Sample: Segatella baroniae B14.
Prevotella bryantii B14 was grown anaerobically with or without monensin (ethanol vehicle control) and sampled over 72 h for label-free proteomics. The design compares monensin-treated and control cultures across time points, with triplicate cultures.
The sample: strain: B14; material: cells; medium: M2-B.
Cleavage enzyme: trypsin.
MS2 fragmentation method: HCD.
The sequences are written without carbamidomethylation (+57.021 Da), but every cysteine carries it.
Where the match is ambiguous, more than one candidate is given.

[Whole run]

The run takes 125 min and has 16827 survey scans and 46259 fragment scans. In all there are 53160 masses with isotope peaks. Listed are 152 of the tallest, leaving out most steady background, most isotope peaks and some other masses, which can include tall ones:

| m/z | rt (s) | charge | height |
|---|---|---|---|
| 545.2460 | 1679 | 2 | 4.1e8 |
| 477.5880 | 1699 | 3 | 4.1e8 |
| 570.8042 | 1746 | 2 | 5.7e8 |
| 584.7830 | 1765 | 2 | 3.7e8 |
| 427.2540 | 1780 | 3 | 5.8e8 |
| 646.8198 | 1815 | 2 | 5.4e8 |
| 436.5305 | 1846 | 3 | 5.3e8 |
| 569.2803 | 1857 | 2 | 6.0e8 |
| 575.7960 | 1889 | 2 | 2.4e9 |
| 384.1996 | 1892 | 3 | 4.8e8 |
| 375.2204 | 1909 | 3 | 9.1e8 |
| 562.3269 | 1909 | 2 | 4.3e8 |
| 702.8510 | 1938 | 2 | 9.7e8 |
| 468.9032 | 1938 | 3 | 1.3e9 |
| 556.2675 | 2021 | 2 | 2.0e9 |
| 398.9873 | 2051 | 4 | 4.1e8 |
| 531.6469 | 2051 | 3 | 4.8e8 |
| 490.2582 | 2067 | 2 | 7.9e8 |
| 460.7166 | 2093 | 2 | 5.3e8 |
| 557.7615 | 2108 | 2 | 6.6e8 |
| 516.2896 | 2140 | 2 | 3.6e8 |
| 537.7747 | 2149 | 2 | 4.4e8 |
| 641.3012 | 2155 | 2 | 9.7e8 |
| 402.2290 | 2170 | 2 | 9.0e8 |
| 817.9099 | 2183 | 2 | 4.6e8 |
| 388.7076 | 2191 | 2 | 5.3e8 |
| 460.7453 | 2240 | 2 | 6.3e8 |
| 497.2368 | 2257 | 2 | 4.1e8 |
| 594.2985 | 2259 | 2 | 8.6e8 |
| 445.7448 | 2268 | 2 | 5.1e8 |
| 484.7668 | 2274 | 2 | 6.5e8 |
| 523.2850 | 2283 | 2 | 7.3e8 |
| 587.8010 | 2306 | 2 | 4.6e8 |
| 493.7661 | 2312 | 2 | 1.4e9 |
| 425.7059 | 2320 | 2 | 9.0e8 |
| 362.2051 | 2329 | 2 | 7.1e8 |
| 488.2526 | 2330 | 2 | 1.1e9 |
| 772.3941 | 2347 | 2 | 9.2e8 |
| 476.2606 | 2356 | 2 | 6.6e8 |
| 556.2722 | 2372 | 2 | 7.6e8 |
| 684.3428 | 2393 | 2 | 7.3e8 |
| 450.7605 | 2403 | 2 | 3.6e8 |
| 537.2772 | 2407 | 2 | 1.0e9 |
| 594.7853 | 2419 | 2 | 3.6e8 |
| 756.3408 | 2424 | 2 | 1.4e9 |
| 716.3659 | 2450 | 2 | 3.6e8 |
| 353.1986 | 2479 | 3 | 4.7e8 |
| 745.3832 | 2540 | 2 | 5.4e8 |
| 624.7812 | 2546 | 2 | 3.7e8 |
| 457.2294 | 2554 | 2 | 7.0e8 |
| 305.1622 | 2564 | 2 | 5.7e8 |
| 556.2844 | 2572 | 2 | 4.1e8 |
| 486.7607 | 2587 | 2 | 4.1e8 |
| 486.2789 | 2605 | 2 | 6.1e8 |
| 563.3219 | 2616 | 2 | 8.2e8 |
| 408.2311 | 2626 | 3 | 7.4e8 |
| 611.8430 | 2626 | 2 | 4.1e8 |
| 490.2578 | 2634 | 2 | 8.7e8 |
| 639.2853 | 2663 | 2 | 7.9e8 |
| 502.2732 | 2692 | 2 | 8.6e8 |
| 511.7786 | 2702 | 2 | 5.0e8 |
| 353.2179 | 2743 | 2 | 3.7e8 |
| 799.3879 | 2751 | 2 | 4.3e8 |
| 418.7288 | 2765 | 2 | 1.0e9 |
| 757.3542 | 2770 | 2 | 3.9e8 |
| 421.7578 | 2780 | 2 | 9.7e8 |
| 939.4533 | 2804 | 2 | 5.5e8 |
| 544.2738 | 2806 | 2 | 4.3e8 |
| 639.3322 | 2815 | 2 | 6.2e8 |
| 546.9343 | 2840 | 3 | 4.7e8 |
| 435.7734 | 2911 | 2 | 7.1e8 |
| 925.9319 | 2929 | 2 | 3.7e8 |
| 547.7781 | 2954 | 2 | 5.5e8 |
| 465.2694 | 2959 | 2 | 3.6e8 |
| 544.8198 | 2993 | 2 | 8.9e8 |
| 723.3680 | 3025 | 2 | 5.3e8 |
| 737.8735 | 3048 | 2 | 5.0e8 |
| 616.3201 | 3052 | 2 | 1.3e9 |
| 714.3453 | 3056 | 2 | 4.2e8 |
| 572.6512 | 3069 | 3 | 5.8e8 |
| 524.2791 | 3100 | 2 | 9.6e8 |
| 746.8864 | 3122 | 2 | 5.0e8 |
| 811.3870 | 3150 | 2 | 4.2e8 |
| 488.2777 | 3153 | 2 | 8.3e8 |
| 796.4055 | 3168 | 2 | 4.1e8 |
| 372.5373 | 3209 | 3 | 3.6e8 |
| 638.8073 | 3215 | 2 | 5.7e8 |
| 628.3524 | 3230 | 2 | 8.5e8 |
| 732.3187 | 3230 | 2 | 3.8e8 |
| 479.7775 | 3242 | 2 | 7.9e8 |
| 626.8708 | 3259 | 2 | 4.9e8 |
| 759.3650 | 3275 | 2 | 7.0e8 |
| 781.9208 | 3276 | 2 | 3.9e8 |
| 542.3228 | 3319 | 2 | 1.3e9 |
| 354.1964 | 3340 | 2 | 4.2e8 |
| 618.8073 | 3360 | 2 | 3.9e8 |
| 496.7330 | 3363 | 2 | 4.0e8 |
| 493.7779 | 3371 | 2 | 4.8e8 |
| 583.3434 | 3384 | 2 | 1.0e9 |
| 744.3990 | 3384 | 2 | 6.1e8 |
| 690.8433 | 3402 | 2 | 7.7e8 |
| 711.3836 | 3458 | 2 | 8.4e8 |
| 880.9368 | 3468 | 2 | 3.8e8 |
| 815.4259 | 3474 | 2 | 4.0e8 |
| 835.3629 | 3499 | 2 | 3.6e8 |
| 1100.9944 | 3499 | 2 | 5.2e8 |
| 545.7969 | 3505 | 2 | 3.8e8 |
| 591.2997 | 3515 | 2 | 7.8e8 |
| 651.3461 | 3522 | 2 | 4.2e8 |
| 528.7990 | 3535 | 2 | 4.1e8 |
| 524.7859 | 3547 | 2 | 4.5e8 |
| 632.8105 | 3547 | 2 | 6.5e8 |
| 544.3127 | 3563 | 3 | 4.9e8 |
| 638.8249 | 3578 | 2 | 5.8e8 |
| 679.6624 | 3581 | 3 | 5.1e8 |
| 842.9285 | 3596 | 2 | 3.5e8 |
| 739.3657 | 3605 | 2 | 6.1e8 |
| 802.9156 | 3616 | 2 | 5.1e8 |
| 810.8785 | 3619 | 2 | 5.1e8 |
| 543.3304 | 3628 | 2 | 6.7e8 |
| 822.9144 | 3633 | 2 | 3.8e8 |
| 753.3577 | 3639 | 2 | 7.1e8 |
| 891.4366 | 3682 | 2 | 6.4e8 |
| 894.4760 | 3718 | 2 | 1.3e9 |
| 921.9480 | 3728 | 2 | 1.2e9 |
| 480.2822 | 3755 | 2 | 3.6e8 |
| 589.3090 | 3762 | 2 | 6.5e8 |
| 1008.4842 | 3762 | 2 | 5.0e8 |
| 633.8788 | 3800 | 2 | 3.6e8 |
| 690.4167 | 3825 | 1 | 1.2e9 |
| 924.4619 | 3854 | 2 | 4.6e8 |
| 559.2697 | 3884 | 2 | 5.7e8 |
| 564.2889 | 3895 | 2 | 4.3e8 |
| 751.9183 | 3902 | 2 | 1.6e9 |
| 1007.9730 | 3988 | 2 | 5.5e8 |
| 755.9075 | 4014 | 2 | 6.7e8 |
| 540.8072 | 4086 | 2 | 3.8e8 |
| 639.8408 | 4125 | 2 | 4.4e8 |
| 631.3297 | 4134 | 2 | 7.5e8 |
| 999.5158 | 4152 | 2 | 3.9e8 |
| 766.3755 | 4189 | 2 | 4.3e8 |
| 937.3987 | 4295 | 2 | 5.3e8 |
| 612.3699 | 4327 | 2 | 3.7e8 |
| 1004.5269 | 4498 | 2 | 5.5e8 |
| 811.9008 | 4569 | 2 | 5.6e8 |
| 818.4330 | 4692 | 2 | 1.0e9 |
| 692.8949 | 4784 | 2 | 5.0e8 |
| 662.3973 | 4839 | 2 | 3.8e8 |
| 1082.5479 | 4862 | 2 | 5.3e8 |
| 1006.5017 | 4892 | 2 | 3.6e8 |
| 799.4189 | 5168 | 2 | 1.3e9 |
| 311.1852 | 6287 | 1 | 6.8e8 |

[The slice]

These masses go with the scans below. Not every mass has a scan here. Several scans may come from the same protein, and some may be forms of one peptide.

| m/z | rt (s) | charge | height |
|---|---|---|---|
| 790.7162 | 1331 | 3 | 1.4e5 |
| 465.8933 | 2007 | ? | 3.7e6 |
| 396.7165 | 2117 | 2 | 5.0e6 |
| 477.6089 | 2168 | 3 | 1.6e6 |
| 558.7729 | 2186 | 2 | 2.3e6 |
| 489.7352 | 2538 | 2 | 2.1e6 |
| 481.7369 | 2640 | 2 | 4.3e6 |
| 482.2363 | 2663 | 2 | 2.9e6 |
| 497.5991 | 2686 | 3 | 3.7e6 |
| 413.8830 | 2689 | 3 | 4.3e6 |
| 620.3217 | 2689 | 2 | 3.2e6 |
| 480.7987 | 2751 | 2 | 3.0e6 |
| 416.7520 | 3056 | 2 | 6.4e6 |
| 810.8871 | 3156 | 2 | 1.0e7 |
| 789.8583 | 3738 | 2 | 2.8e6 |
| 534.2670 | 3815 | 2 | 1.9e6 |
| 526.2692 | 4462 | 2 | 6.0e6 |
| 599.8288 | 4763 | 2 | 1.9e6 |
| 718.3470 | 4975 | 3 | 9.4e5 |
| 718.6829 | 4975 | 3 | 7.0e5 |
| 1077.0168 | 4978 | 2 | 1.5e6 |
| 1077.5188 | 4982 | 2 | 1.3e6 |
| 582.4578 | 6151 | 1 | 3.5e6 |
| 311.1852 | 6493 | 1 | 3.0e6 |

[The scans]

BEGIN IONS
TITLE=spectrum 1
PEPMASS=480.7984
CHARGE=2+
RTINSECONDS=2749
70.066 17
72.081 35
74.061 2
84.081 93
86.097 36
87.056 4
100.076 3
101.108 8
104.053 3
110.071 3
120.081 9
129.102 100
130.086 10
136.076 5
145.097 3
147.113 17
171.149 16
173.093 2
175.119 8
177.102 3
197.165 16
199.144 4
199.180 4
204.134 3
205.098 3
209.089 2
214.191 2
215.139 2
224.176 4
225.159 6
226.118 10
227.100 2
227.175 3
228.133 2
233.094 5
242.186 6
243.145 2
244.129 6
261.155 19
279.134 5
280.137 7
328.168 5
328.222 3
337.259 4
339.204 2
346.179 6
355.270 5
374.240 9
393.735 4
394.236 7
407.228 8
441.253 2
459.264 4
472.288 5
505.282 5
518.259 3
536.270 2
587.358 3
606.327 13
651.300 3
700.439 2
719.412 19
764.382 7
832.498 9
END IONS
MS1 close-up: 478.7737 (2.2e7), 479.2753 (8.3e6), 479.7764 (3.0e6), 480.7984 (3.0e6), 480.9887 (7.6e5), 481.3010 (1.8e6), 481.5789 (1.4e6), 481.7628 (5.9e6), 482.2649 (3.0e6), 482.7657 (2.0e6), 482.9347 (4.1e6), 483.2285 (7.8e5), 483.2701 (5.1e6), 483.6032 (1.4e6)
Possible identities:
- KLITMLNK: 99%
From: Arabinogalactan endo-beta-1,4-galactanase (PBR_0327, D8DXX8, Segatella baroniae)
What each peak is:
- 74.061: immonium T
- 84.081: immonium K-NH3
- 86.097: immonium L/I
- 87.056: immonium N
- 101.108: a1
- 104.053: immonium M
- 129.102: y1-H2O
- 130.086: y1-NH3
- 147.113: y1
- 214.191: a2
- 224.176: b2-H2O
- 225.159: b2-NH3
- 242.186: b2
- 243.145: y2-H2O
- 244.129: y2-NH3
- 261.155: y2
- 328.168: internal ITM-H2O
- 328.222: internal LIT
- 337.259: b3-H2O
- 346.179: internal ITM
- 355.270: b3
- 374.240: y3
- 459.264: internal LITM
- 472.288: p-NH3(2+)
- 505.282: y4
- 587.358: b5
- 606.327: y5
- 700.439: b6
- 719.412: y6
- 832.498: y7
Probably co-isolated: VVIDEPYK, charge 2, m/z 481.76; its peaks: b2 199.144, y3 407.228, y4 536.270, y5 651.300, y6 764.382

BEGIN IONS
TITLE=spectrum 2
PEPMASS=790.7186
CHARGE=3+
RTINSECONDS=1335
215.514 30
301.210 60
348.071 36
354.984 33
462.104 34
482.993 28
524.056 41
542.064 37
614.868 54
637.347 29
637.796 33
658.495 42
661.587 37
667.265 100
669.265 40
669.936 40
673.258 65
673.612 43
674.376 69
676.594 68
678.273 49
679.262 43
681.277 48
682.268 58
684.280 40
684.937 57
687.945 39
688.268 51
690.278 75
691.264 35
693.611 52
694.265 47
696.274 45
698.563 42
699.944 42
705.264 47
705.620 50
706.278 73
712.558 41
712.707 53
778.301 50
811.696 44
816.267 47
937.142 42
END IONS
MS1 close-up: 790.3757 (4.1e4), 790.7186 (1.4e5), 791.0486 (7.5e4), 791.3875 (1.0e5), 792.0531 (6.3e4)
Possible identities: no confident match

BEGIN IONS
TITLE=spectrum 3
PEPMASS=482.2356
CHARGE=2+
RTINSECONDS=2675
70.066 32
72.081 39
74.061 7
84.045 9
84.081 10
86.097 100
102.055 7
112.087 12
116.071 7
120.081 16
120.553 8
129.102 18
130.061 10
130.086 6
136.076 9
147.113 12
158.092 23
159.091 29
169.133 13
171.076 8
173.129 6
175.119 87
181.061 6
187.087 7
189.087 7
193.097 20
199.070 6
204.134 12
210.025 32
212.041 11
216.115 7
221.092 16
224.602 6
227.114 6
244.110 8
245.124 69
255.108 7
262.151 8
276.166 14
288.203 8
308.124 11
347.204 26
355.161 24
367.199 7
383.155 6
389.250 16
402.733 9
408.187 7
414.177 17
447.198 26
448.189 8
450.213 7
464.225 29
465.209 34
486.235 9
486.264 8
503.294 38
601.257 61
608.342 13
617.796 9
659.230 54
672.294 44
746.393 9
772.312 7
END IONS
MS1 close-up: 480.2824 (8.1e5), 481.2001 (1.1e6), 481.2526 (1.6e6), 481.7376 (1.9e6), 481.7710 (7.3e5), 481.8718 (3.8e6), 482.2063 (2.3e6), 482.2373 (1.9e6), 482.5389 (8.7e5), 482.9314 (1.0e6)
Possible identities:
- ESGWNTIR isolated at M+1: 90%
From: Arabinogalactan endo-beta-1,4-galactanase (PBR_0327, D8DXX8, Segatella baroniae)
What each peak is:
- 74.061: immonium T
- 84.045: immonium E-H2O
- 86.097: immonium L/I
- 102.055: a1
- 112.087: immonium R-NH3
- 158.092: y1-NH3
- 159.091: immonium W
- 175.119: y1
- 189.087: a2
- 199.070: b2-H2O
- 288.203: y2
- 389.250: y3
- 486.264: y4-NH3
- 503.294: y4
- 746.393: y6

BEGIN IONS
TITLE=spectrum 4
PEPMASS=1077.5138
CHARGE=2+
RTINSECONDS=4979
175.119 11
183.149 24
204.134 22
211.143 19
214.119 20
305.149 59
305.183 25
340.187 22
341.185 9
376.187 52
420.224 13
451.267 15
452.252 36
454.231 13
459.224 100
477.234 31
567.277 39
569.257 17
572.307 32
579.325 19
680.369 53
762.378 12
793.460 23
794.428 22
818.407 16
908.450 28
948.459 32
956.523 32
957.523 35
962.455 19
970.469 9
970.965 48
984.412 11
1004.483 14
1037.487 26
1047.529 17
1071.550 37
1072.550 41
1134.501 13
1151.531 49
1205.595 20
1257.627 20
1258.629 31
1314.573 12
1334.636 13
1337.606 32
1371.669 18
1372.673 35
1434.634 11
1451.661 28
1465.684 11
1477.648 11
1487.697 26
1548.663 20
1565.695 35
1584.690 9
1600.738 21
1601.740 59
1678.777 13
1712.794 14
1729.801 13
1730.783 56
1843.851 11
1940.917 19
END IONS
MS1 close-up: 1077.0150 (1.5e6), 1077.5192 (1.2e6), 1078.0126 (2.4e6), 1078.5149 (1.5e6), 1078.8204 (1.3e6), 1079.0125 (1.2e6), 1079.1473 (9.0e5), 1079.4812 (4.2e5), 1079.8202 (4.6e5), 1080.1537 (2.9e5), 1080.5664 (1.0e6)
Possible identities:
- VNPLENDN(deam)WDYLTQYIR: 85%
- VNPLEN(deam)DNWDYLTQYIR: 10%
Localization is not certain.
From: Arabinogalactan endo-beta-1,4-galactanase (PBR_0327, D8DXX8, Segatella baroniae)
What each peak is for the leading candidate:
- 175.119: y1
- 214.119: b2
- 340.187: internal PLE
- 451.267: y3
- 454.231: internal NPLE
- 569.257: internal PLEND
- 579.325: y4
- 680.369: y5
- 793.460: y6
- 956.523: y7
- 957.523: y7+i
- 962.455: y15-NH3(2+)
- 970.965: y15(2+)
- 1071.550: y8
- 1072.550: y8+i
- 1257.627: y9
- 1258.629: y9+i
- 1372.673: y10
- 1487.697: y11
- 1584.690: y12-NH3
- 1601.740: y12
- 1730.783: y13
- 1843.851: y14
- 1940.917: y15

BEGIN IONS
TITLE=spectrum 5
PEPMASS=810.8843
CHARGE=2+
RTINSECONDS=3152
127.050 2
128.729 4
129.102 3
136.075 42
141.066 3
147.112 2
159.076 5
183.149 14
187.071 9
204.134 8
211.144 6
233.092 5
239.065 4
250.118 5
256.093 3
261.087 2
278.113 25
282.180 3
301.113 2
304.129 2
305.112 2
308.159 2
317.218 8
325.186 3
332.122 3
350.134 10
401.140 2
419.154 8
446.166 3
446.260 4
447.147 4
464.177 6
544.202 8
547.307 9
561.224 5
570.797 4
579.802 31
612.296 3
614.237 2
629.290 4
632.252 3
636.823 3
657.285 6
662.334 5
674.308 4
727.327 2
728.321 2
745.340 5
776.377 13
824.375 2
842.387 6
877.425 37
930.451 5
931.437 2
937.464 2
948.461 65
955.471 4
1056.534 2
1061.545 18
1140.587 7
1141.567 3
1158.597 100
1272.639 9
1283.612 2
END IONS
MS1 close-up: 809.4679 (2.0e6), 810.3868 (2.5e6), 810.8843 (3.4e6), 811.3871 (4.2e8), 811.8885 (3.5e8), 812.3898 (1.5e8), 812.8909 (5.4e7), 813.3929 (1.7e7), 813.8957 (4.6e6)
Possible identities: unassigned

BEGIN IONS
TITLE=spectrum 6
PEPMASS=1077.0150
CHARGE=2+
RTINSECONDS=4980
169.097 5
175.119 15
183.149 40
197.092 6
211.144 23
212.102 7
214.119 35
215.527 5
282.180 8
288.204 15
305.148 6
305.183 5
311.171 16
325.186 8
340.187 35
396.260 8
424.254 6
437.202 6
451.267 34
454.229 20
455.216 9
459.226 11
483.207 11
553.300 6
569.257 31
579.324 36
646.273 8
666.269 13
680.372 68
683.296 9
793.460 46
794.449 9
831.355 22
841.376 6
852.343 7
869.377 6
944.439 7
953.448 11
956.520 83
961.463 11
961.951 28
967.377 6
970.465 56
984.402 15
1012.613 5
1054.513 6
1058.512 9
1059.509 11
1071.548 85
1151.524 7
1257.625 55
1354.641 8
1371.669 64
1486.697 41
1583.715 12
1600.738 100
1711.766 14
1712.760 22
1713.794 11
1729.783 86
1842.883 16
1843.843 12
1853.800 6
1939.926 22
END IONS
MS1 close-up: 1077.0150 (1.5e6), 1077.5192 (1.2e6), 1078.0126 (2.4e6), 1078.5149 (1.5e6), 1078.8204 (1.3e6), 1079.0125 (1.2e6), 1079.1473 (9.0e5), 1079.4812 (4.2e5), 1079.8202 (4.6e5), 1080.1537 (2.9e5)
Against scan 4, the neutral mass is about 1.00 Da lighter. The peaks in common include scan 4's y1, y3, y4, y5, y6, y7, y8 and y9. Moved by the same mass: scan 4's y10 to 1371.669, y11 to 1486.697, y12 to 1600.738, y13 to 1729.783, y14 to 1842.883.
Possible identities:
- VNPLENDNWDYLTQYIR: 99%
From: Arabinogalactan endo-beta-1,4-galactanase (PBR_0327, D8DXX8, Segatella baroniae)
What each peak is:
- 175.119: y1
- 183.149: internal PL-CO
- 197.092: b2-NH3
- 211.144: internal PL
- 212.102: internal NP
- 214.119: b2
- 288.204: y2
- 311.171: b3
- 325.186: internal NPL
- 340.187: internal PLE
- 396.260: a4
- 424.254: b4
- 451.267: y3
- 454.229: internal NPLE
- 553.300: b5
- 569.257: internal PLEND
- 579.324: y4
- 680.372: y5
- 683.296: internal PLENDN
- 793.460: y6
- 956.520: y7
- 961.463: y15-H2O(2+)
- 961.951: y15-NH3(2+)
- 970.465: y15(2+)
- 1054.513: y8-NH3
- 1071.548: y8
- 1257.625: y9
- 1354.641: y10-NH3
- 1371.669: y10
- 1486.697: y11
- 1583.715: y12-NH3
- 1600.738: y12
- 1711.766: y13-H2O
- 1712.760: y13-NH3
- 1729.783: y13
- 1842.883: y14
- 1939.926: y15

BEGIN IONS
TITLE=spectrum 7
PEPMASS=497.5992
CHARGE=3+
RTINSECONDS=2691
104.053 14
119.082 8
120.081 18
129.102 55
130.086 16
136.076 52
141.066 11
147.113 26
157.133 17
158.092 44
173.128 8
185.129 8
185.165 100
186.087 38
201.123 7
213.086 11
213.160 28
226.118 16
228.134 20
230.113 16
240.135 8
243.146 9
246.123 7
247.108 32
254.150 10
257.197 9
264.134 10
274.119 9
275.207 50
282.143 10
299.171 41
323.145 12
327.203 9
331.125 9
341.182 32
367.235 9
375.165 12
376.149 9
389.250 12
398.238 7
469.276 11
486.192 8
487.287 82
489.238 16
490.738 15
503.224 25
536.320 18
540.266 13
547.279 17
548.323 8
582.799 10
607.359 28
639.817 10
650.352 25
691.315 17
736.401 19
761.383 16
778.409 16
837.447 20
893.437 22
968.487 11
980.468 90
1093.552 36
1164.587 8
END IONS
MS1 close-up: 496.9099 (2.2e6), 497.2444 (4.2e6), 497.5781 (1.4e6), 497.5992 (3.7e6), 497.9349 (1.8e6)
Possible identities:
- VLNALSDQYPDKK: 99%
From: Arabinogalactan endo-beta-1,4-galactanase (PBR_0327, D8DXX8, Segatella baroniae)
What each peak is:
- 129.102: y1-H2O
- 130.086: y1-NH3
- 136.076: immonium Y
- 147.113: y1
- 157.133: internal AL-CO
- 158.092: internal NA-CO
- 173.128: internal LS-CO
- 185.129: internal AL
- 185.165: a2
- 186.087: internal NA
- 201.123: internal LS
- 213.086: internal PD
- 213.160: b2
- 228.134: internal LN
- 257.197: y2-H2O
- 275.207: y2
- 299.171: internal LNA
- 327.203: b3
- 331.125: internal SDQ
- 341.182: internal PDK
- 376.149: internal YPD
- 398.238: b4
- 469.276: y4-H2O
- 487.287: y4
- 490.738: y8(2+)
- 547.279: y9(2+)
- 582.799: y10(2+)
- 639.817: y11(2+)
- 650.352: y5
- 761.383: y6-NH3
- 778.409: y6
- 893.437: y7
- 980.468: y8
- 1093.552: y9
- 1164.587: y10
Probably co-isolated: QYTQMTEAFNKK, charge 3, m/z 496.91; its peaks: y3 389.250, y4 536.320, y5 607.359, y6 736.401, y7 837.447, y8 968.487

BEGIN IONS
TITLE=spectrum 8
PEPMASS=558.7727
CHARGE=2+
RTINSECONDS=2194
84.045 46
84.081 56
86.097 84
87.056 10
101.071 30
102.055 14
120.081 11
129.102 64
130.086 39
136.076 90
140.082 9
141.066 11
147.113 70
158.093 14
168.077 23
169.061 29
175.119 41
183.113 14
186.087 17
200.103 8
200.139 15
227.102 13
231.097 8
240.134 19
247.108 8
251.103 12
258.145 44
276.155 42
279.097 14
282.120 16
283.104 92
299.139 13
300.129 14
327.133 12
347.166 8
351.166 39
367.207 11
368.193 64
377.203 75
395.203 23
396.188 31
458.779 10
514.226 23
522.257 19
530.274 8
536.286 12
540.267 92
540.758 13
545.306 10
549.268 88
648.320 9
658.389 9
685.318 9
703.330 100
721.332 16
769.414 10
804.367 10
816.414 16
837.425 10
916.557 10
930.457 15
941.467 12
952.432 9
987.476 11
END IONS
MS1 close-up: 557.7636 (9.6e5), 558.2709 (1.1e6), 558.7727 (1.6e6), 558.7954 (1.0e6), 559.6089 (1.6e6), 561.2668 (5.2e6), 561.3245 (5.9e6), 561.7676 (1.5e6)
Possible identities:
- QGNIYYTEK isolated at M+1: 99%
From: Arabinogalactan endo-beta-1,4-galactanase (PBR_0327, D8DXX8, Segatella baroniae)
What each peak is:
- 84.045: immonium E-H2O
- 84.081: immonium K-NH3
- 86.097: immonium L/I
- 87.056: immonium N
- 101.071: a1
- 102.055: immonium E
- 129.102: y1-H2O
- 130.086: y1-NH3
- 136.076: immonium Y
- 147.113: y1
- 158.093: a2
- 168.077: b2-H2O
- 169.061: b2-NH3
- 186.087: b2
- 231.097: internal TE
- 258.145: y2-H2O
- 276.155: y2
- 282.120: b3-H2O
- 283.104: b3-NH3
- 299.139: internal YY-CO
- 300.129: b3
- 327.133: internal YY
- 377.203: y3
- 395.203: b4-H2O
- 396.188: b4-NH3
- 522.257: y4-H2O
- 540.267: y4
- 549.268: p-H2O(2+)
- 685.318: y5-H2O
- 703.330: y5
- 721.332: b6-H2O
- 816.414: y6
- 930.457: y7
- 987.476: y8

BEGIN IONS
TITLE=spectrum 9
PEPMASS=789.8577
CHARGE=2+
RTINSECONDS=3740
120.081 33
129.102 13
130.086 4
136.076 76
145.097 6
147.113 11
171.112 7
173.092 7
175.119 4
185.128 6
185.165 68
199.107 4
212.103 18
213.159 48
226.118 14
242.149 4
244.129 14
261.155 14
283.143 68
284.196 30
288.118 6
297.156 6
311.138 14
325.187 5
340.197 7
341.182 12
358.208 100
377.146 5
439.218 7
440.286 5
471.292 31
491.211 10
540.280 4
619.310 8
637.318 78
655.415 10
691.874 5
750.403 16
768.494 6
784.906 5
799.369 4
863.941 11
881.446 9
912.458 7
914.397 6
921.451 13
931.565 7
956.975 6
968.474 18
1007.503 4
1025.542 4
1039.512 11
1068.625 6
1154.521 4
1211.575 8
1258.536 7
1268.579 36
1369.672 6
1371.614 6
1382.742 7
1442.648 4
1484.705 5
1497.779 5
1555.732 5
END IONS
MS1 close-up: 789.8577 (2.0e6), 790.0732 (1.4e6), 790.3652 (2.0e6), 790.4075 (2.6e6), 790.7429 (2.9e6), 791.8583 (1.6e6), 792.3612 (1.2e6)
Possible identities:
- YFGGDASMLPTYEK: 99%
From: Arabinogalactan endo-beta-1,4-galactanase (PBR_0327, D8DXX8, Segatella baroniae)
What each peak is:
- 120.081: immonium F
- 129.102: y1-H2O
- 130.086: y1-NH3
- 136.076: immonium Y
- 147.113: y1
- 171.112: internal PT-CO
- 199.107: internal PT
- 283.143: a2
- 311.138: b2
- 377.146: internal FGGD
- 439.218: y3
- 491.211: internal PTYE
- 619.310: y5-H2O
- 637.318: y5
- 750.403: y6
- 881.446: y7
- 968.474: y8
- 1039.512: y9
- 1268.579: y12
Probably co-isolated: IVAATADGTADGEQHYLAILPNK, charge 3, m/z 790.07; its peaks: b2 213.159, y2 261.155, b3 284.196, y3 358.208, y4 471.292, y6 655.415, y7 768.494, y8 931.565, y9 1068.625, y12 1382.742

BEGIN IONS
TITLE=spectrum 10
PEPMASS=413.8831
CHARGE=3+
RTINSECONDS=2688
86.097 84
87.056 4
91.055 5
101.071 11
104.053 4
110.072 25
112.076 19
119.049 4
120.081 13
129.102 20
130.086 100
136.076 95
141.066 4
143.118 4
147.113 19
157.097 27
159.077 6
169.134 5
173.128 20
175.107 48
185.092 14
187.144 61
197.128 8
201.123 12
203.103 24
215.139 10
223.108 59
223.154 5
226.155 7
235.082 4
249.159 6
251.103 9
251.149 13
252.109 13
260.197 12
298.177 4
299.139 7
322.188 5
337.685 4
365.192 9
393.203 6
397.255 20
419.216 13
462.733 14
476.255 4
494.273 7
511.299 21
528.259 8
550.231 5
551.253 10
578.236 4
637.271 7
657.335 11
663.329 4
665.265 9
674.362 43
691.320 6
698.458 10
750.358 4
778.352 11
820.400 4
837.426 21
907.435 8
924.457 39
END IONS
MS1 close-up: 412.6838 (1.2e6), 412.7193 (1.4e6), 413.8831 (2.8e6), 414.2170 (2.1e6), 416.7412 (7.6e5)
Possible identities:
- TTLSYYNHLK: 99%
From: Arabinogalactan endo-beta-1,4-galactanase (PBR_0327, D8DXX8, Segatella baroniae)
What each peak is:
- 86.097: immonium L/I
- 87.056: immonium N
- 110.072: immonium H
- 129.102: y1-H2O
- 130.086: y1-NH3
- 136.076: immonium Y
- 147.113: y1
- 173.128: internal LS-CO
- 175.107: a2
- 185.092: b2-H2O
- 187.144: internal TL-CO
- 197.128: internal TL-H2O
- 201.123: internal LS
- 203.103: b2
- 215.139: internal TL
- 223.108: internal SY-CO
- 223.154: internal HL-CO
- 251.103: internal SY
- 251.149: internal HL
- 252.109: internal NH
- 260.197: y2
- 298.177: b3-H2O
- 337.685: y5(2+)
- 365.192: internal NHL
- 397.255: y3
- 419.216: y6(2+)
- 462.733: y7(2+)
- 494.273: y4-NH3
- 511.299: y4
- 528.259: internal YNHL
- 578.236: internal YYNH
- 657.335: y5-NH3
- 674.362: y5
- 820.400: y6-NH3
- 837.426: y6
- 907.435: y7-NH3
- 924.457: y7

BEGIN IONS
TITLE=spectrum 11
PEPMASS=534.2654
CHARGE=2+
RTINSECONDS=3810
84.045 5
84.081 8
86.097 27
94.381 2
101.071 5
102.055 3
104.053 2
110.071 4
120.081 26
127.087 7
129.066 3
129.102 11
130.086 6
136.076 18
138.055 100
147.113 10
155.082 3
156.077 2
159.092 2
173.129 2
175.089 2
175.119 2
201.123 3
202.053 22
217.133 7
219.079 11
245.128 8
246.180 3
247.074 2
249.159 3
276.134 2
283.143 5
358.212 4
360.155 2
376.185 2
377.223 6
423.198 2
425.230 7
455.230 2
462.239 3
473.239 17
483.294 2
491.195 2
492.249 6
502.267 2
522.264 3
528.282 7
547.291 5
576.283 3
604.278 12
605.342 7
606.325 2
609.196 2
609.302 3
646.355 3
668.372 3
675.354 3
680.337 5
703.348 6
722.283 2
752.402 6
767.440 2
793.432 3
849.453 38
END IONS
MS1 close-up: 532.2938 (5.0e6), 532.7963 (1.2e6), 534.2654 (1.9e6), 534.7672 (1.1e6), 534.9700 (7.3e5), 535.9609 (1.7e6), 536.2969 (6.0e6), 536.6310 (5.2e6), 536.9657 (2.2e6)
Possible identities:
- AM(ox)PFLDMVK: 99%
From: Arabinogalactan endo-beta-1,4-galactanase (PBR_0327, D8DXX8, Segatella baroniae)
What each peak is:
- 84.081: immonium K-NH3
- 86.097: immonium L/I
- 104.053: immonium M
- 120.081: immonium F
- 129.102: y1-H2O
- 130.086: y1-NH3
- 147.113: y1
- 155.082: b2-CH4SO
- 219.079: b2
- 246.180: y2
- 358.212: internal PFL
- 360.155: internal LDM
- 376.185: internal FLD
- 377.223: y3
- 425.230: y7(2+)
- 473.239: internal PFLD
- 492.249: y4
- 502.267: p-CH4SO(2+)
- 576.283: b5
- 604.278: internal PFLDM
- 703.348: internal PFLDMV
- 752.402: y6
- 849.453: y7

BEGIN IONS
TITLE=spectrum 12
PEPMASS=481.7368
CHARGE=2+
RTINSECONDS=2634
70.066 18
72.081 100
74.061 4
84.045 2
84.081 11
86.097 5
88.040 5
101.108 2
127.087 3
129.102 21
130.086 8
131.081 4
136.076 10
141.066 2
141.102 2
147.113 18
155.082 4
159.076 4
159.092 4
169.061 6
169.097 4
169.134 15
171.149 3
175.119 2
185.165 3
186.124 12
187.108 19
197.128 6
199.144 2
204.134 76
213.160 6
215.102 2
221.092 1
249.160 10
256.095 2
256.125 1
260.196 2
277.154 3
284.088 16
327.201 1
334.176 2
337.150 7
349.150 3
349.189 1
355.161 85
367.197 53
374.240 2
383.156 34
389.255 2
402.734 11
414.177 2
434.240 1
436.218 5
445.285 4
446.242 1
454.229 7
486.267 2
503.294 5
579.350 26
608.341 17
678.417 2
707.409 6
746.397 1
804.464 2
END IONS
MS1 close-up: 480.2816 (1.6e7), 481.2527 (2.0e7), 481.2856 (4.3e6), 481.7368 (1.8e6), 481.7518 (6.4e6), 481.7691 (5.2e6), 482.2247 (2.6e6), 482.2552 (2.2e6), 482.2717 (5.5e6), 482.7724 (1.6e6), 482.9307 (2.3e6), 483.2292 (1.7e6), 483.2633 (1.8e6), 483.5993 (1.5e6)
Possible identities:
- ESGWNTIR: 65%
- other: 35%
From: Arabinogalactan endo-beta-1,4-galactanase (PBR_0327, D8DXX8, Segatella baroniae), if the peptide is right
What each peak is:
- 74.061: immonium T
- 84.045: immonium E-H2O
- 86.097: immonium L/I
- 159.092: immonium W
- 175.119: y1
- 256.095: b3-H2O
- 389.255: y3
- 486.267: y4-NH3
- 503.294: y4
- 746.397: y6
Probably co-isolated: TGPVYANLK, charge 2, m/z 481.77; its peaks: y1 147.113, b2 159.076, y2 260.196, y3 374.240, y5 608.341, y6 707.409, y7 804.464

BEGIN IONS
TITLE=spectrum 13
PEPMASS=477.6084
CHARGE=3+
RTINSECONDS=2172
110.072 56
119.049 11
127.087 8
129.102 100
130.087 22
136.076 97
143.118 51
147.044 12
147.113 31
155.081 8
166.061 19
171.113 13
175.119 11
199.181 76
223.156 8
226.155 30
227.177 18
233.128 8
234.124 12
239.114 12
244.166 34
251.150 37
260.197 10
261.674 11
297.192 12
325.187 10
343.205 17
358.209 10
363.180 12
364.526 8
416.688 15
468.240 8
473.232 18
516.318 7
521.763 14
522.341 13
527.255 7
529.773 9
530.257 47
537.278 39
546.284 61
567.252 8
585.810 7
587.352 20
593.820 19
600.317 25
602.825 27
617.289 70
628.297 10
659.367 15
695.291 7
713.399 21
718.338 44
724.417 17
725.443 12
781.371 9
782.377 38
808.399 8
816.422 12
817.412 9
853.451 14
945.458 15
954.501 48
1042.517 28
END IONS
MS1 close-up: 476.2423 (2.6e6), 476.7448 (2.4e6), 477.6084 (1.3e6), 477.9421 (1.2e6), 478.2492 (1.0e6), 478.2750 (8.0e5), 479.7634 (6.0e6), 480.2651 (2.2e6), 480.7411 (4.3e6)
Possible identities:
- IIIHTEHAQQLK: 99%
From: Arabinogalactan endo-beta-1,4-galactanase (PBR_0327, D8DXX8, Segatella baroniae)
What each peak is:
- 110.072: immonium H
- 129.102: y1-H2O
- 130.087: y1-NH3
- 147.113: y1
- 199.181: a2
- 227.177: b2
- 260.197: y2
- 364.526: y9(3+)
- 516.318: y4
- 537.278: y9-H2O(2+)
- 546.284: y9(2+)
- 587.352: y5
- 593.820: y10-H2O(2+)
- 602.825: y10(2+)
- 659.367: y11(2+)
- 724.417: y6
- 853.451: y7
- 954.501: y8
Probably co-isolated: YPKPGGITSGDNPK, charge 3, m/z 477.58; its peaks: y2 244.166, y3 358.209, y5 530.257, b6 600.317, y6 617.289, b7 713.399, y7 718.338, y10 945.458, y11 1042.517

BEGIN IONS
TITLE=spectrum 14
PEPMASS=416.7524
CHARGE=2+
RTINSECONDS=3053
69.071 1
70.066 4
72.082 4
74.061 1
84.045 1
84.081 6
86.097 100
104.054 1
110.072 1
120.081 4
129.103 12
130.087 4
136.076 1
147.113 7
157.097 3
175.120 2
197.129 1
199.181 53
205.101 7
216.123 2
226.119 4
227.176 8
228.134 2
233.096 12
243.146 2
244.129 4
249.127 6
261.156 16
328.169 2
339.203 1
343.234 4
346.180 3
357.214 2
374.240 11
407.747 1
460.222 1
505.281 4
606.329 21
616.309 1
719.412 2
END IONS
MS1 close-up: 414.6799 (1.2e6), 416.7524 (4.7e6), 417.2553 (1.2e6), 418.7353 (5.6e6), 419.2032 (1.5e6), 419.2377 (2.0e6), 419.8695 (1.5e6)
Compared with scan 1, the neutral mass is about 128.09 Da lighter. The peaks in common include that scan's y1, y2, y3, y4, y5 and y6. Shifted by that mass: scan 1's b3 to 227.176 (b2 here).
Possible identities:
- LITMLNK: 99%
From: Arabinogalactan endo-beta-1,4-galactanase (PBR_0327, D8DXX8, Segatella baroniae)
What each peak is:
- 74.061: immonium T
- 84.081: immonium K-NH3
- 86.097: immonium L/I
- 104.054: immonium M
- 129.103: y1-H2O
- 130.087: y1-NH3
- 147.113: y1
- 199.181: a2
- 205.101: internal TM-CO
- 227.176: b2
- 228.134: internal LN
- 233.096: internal TM
- 243.146: y2-H2O
- 244.129: y2-NH3
- 261.156: y2
- 328.169: internal ITM-H2O
- 346.180: internal ITM
- 357.214: y3-NH3
- 374.240: y3
- 407.747: p-H2O(2+)
- 460.222: internal TMLN
- 505.281: y4
- 606.329: y5
- 719.412: y6

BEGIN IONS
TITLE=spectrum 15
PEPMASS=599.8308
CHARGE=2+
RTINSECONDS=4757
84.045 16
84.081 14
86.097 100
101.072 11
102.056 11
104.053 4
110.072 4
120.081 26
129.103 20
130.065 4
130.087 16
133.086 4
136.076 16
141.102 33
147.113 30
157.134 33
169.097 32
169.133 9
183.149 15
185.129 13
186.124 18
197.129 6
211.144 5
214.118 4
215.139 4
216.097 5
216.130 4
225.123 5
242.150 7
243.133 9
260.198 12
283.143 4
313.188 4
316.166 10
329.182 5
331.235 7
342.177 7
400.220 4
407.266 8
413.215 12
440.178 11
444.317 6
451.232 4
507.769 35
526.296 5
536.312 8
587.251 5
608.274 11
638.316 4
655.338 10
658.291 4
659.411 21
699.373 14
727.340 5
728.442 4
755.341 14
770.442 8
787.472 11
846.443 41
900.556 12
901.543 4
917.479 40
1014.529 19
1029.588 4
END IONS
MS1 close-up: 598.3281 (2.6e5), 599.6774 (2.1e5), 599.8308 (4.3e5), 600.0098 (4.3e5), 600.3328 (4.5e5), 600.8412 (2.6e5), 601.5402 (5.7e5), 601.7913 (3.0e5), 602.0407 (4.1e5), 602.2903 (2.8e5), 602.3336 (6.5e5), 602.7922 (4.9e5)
Possible identities:
- ALPAFYEFIK: 99%
From: Arabinogalactan endo-beta-1,4-galactanase (PBR_0327, D8DXX8, Segatella baroniae)
What each peak is:
- 84.045: immonium E-H2O
- 84.081: immonium K-NH3
- 86.097: immonium L/I
- 102.056: immonium E
- 120.081: immonium F
- 129.103: y1-H2O
- 130.087: y1-NH3
- 136.076: immonium Y
- 141.102: internal PA-CO
- 147.113: y1
- 157.134: a2
- 169.097: internal PA
- 183.149: internal LP-CO
- 185.129: b2
- 211.144: internal LP
- 260.198: y2
- 316.166: internal PAF
- 407.266: y3
- 507.769: y8(2+)
- 536.312: y4
- 587.251: internal FYEF
- 608.274: internal PAFYE
- 699.373: y5
- 755.341: internal PAFYEF
- 846.443: y6
- 917.479: y7
- 1014.529: y8

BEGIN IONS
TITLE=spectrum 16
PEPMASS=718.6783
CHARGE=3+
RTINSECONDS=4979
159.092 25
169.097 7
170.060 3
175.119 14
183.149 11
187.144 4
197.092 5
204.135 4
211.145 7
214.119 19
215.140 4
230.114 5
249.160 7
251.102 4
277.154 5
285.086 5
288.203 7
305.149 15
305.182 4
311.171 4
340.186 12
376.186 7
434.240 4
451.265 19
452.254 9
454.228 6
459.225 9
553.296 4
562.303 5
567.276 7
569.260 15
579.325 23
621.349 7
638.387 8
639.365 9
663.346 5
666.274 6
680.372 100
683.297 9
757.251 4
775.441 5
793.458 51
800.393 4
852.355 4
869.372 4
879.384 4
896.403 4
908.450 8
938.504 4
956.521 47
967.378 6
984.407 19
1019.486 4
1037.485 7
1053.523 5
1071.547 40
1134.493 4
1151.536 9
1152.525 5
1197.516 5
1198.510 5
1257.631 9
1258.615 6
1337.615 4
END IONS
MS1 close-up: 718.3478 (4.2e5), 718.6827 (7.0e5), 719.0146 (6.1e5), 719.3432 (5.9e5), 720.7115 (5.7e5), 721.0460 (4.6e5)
Possible identities:
- VNPLENDNWDYLTQYIR isolated at M+1: 85%
- VNPLEN(deam)DNWDYLTQYIR: 5%
A deamidated peptide is hard to tell from a heavier isotope of the unmodified one.
From: Arabinogalactan endo-beta-1,4-galactanase (PBR_0327, D8DXX8, Segatella baroniae)
What each peak is for the leading candidate:
- 159.092: immonium W
- 175.119: y1
- 183.149: internal PL-CO
- 187.144: internal LT-CO
- 197.092: b2-NH3
- 211.145: internal PL
- 214.119: b2
- 215.140: internal LT
- 230.114: internal TQ
- 249.160: internal YL-CO
- 277.154: internal YL
- 288.203: y2
- 311.171: b3
- 340.186: internal PLE
- 434.240: y3-NH3
- 451.265: y3
- 454.228: internal NPLE
- 553.296: b5
- 562.303: y4-NH3
- 569.260: internal PLEND
- 579.325: y4
- 663.346: y5-NH3
- 680.372: y5
- 683.297: internal PLENDN
- 775.441: y6-H2O
- 793.458: y6
- 879.384: b8-NH3
- 896.403: b8
- 938.504: y7-H2O
- 956.521: y7
- 1071.547: y8
- 1197.516: b10
- 1198.510: b10+i
- 1257.631: y9

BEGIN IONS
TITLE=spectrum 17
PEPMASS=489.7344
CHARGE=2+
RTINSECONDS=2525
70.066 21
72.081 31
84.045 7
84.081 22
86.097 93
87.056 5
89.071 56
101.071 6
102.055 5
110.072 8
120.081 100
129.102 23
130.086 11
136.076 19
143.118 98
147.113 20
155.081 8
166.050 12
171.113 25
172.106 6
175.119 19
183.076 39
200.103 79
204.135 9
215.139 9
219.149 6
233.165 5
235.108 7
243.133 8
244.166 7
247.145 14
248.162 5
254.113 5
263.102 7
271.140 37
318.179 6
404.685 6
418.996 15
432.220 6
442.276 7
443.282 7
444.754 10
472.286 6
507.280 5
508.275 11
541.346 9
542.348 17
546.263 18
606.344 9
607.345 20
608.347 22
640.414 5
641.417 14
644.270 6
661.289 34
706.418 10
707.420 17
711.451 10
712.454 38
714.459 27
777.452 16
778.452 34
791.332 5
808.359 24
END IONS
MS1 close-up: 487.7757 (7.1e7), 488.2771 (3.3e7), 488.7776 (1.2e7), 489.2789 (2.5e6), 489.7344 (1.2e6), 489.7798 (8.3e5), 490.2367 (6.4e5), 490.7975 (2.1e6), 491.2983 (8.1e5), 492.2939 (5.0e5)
Possible identities:
- GLFDNNNGK: 99%
From: Arabinogalactan endo-beta-1,4-galactanase (PBR_0327, D8DXX8, Segatella baroniae)
What each peak is:
- 84.081: immonium K-NH3
- 86.097: immonium L/I
- 87.056: immonium N
- 120.081: immonium F
- 129.102: y1-H2O
- 130.086: y1-NH3
- 143.118: a2
- 147.113: y1
- 171.113: b2
- 204.135: y2
- 318.179: b3
- 404.685: y7(2+)
- 432.220: y4
- 546.263: y5
- 644.270: b6-NH3
- 661.289: b6
- 791.332: y7-NH3
- 808.359: y7

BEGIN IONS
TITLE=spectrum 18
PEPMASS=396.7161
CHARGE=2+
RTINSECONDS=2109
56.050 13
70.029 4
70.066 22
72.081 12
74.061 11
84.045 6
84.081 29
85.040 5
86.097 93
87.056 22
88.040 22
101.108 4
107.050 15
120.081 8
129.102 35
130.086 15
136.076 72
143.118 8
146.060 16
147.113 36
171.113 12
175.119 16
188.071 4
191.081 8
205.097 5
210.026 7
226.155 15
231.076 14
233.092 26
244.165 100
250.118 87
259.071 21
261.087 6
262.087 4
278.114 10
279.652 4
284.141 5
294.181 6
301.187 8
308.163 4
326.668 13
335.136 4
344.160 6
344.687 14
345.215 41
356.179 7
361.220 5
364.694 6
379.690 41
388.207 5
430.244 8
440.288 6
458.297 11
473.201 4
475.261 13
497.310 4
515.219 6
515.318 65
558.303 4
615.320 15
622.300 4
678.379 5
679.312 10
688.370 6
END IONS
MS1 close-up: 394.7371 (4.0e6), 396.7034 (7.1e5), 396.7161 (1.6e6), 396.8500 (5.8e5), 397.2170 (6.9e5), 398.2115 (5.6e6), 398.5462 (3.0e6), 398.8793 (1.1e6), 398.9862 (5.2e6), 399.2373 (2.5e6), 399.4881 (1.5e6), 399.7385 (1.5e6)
Possible identities:
- NYGITPK: 99%
From: Arabinogalactan endo-beta-1,4-galactanase (PBR_0327, D8DXX8, Segatella baroniae)
What each peak is:
- 70.066: immonium P
- 74.061: immonium T
- 84.081: immonium K-NH3
- 86.097: immonium L/I
- 87.056: a1
- 101.108: immonium K
- 129.102: y1-H2O
- 130.086: y1-NH3
- 136.076: immonium Y
- 143.118: internal GI-CO
- 147.113: y1
- 171.113: internal GI
- 226.155: y2-H2O
- 244.165: y2
- 250.118: a2
- 261.087: b2-NH3
- 278.114: b2
- 335.136: b3
- 345.215: y3
- 388.207: p-NH3(2+)
- 440.288: y4-H2O
- 458.297: y4
- 497.310: y5-H2O
- 515.318: y5
- 678.379: y6

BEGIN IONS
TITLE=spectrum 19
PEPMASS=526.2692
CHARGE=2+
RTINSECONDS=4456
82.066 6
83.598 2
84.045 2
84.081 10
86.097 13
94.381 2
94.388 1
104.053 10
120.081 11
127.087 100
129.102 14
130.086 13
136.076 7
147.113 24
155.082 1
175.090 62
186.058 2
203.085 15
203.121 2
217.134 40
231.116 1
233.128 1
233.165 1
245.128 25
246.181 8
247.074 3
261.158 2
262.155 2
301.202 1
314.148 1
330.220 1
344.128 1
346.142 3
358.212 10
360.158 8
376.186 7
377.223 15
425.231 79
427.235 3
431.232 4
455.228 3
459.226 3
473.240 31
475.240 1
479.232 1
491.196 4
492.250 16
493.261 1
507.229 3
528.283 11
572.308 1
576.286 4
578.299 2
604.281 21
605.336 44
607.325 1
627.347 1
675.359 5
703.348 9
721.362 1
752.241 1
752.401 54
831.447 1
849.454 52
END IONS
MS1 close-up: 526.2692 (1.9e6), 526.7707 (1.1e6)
Against scan 11, this peptide measures about 15.99 Da lighter. Recurring here: scan 11's y1, y2, y3, y4, y6, y7 and y7(2+). Moved by the same mass: scan 11's b2 to 203.085.
Possible identities:
- AMPFLDMVK: 99%
From: Arabinogalactan endo-beta-1,4-galactanase (PBR_0327, D8DXX8, Segatella baroniae)
What each peak is:
- 84.081: immonium K-NH3
- 86.097: immonium L/I
- 104.053: immonium M
- 120.081: immonium F
- 129.102: y1-H2O
- 130.086: y1-NH3
- 147.113: y1
- 175.090: a2
- 203.085: b2
- 203.121: internal MV-CO
- 217.134: internal PF-CO
- 231.116: internal MV
- 233.165: internal FL-CO
- 245.128: internal PF
- 246.181: y2
- 247.074: internal DM
- 261.158: internal FL
- 346.142: internal DMV
- 358.212: internal PFL
- 360.158: internal LDM
- 376.186: internal FLD
- 377.223: y3
- 425.231: y7(2+)
- 459.226: internal LDMV
- 473.240: internal PFLD
- 492.250: y4
- 507.229: internal FLDM
- 604.281: internal PFLDM
- 605.336: y5
- 703.348: internal PFLDMV
- 752.401: y6
- 831.447: y7-H2O
- 849.454: y7

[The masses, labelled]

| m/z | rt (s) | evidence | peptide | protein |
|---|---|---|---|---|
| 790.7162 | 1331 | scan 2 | no label | - |
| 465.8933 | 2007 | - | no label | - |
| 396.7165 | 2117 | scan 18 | NYGITPK | Arabinogalactan endo-beta-1,4-galactanase (D8DXX8) |
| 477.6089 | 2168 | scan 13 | IIIHTEHAQQLK | Arabinogalactan endo-beta-1,4-galactanase (D8DXX8) |
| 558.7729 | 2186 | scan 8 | QGNIYYTEK isolated at M+1 | Arabinogalactan endo-beta-1,4-galactanase (D8DXX8) |
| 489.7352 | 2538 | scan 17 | GLFDNNNGK | Arabinogalactan endo-beta-1,4-galactanase (D8DXX8) |
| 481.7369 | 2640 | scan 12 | ESGWNTIR (uncertain) | Arabinogalactan endo-beta-1,4-galactanase (D8DXX8), if the peptide is right |
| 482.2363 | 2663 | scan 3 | ESGWNTIR isolated at M+1 | Arabinogalactan endo-beta-1,4-galactanase (D8DXX8) |
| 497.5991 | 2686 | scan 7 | VLNALSDQYPDKK | Arabinogalactan endo-beta-1,4-galactanase (D8DXX8) |
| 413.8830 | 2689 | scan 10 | TTLSYYNHLK | Arabinogalactan endo-beta-1,4-galactanase (D8DXX8) |
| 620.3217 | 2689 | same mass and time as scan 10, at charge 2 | TTLSYYNHLK | Arabinogalactan endo-beta-1,4-galactanase (D8DXX8) |
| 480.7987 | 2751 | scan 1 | KLITMLNK | Arabinogalactan endo-beta-1,4-galactanase (D8DXX8) |
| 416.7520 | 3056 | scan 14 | LITMLNK | Arabinogalactan endo-beta-1,4-galactanase (D8DXX8) |
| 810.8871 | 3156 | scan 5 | no label | - |
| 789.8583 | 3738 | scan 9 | YFGGDASMLPTYEK | Arabinogalactan endo-beta-1,4-galactanase (D8DXX8) |
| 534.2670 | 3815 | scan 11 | AM(ox)PFLDMVK | Arabinogalactan endo-beta-1,4-galactanase (D8DXX8) |
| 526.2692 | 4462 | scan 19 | AMPFLDMVK | Arabinogalactan endo-beta-1,4-galactanase (D8DXX8) |
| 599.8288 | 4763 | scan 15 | ALPAFYEFIK | Arabinogalactan endo-beta-1,4-galactanase (D8DXX8) |
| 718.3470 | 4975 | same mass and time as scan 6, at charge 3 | VNPLENDNWDYLTQYIR | Arabinogalactan endo-beta-1,4-galactanase (D8DXX8) |
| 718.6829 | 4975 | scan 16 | VNPLENDNWDYLTQYIR isolated at M+1 | Arabinogalactan endo-beta-1,4-galactanase (D8DXX8) |
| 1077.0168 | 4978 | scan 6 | VNPLENDNWDYLTQYIR | Arabinogalactan endo-beta-1,4-galactanase (D8DXX8) |
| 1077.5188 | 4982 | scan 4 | VNPLENDN(deam)WDYLTQYIR (site uncertain) | Arabinogalactan endo-beta-1,4-galactanase (D8DXX8) |
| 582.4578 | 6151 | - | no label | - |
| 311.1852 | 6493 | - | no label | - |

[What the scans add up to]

- Scans 1, 3, 4, 6, 7, 8, 9, 10, 11, 13, 14, 15, 16, 17, 18 and 19: 13 peptides of Arabinogalactan endo-beta-1,4-galactanase (PBR_0327, D8DXX8, Segatella baroniae). These scans cover residues 26-48, 51-67, 154-160, 179-195, 210-231, 258-270, 311-318 and 347-365 of its 371 residues. Scan 12 may belong here too.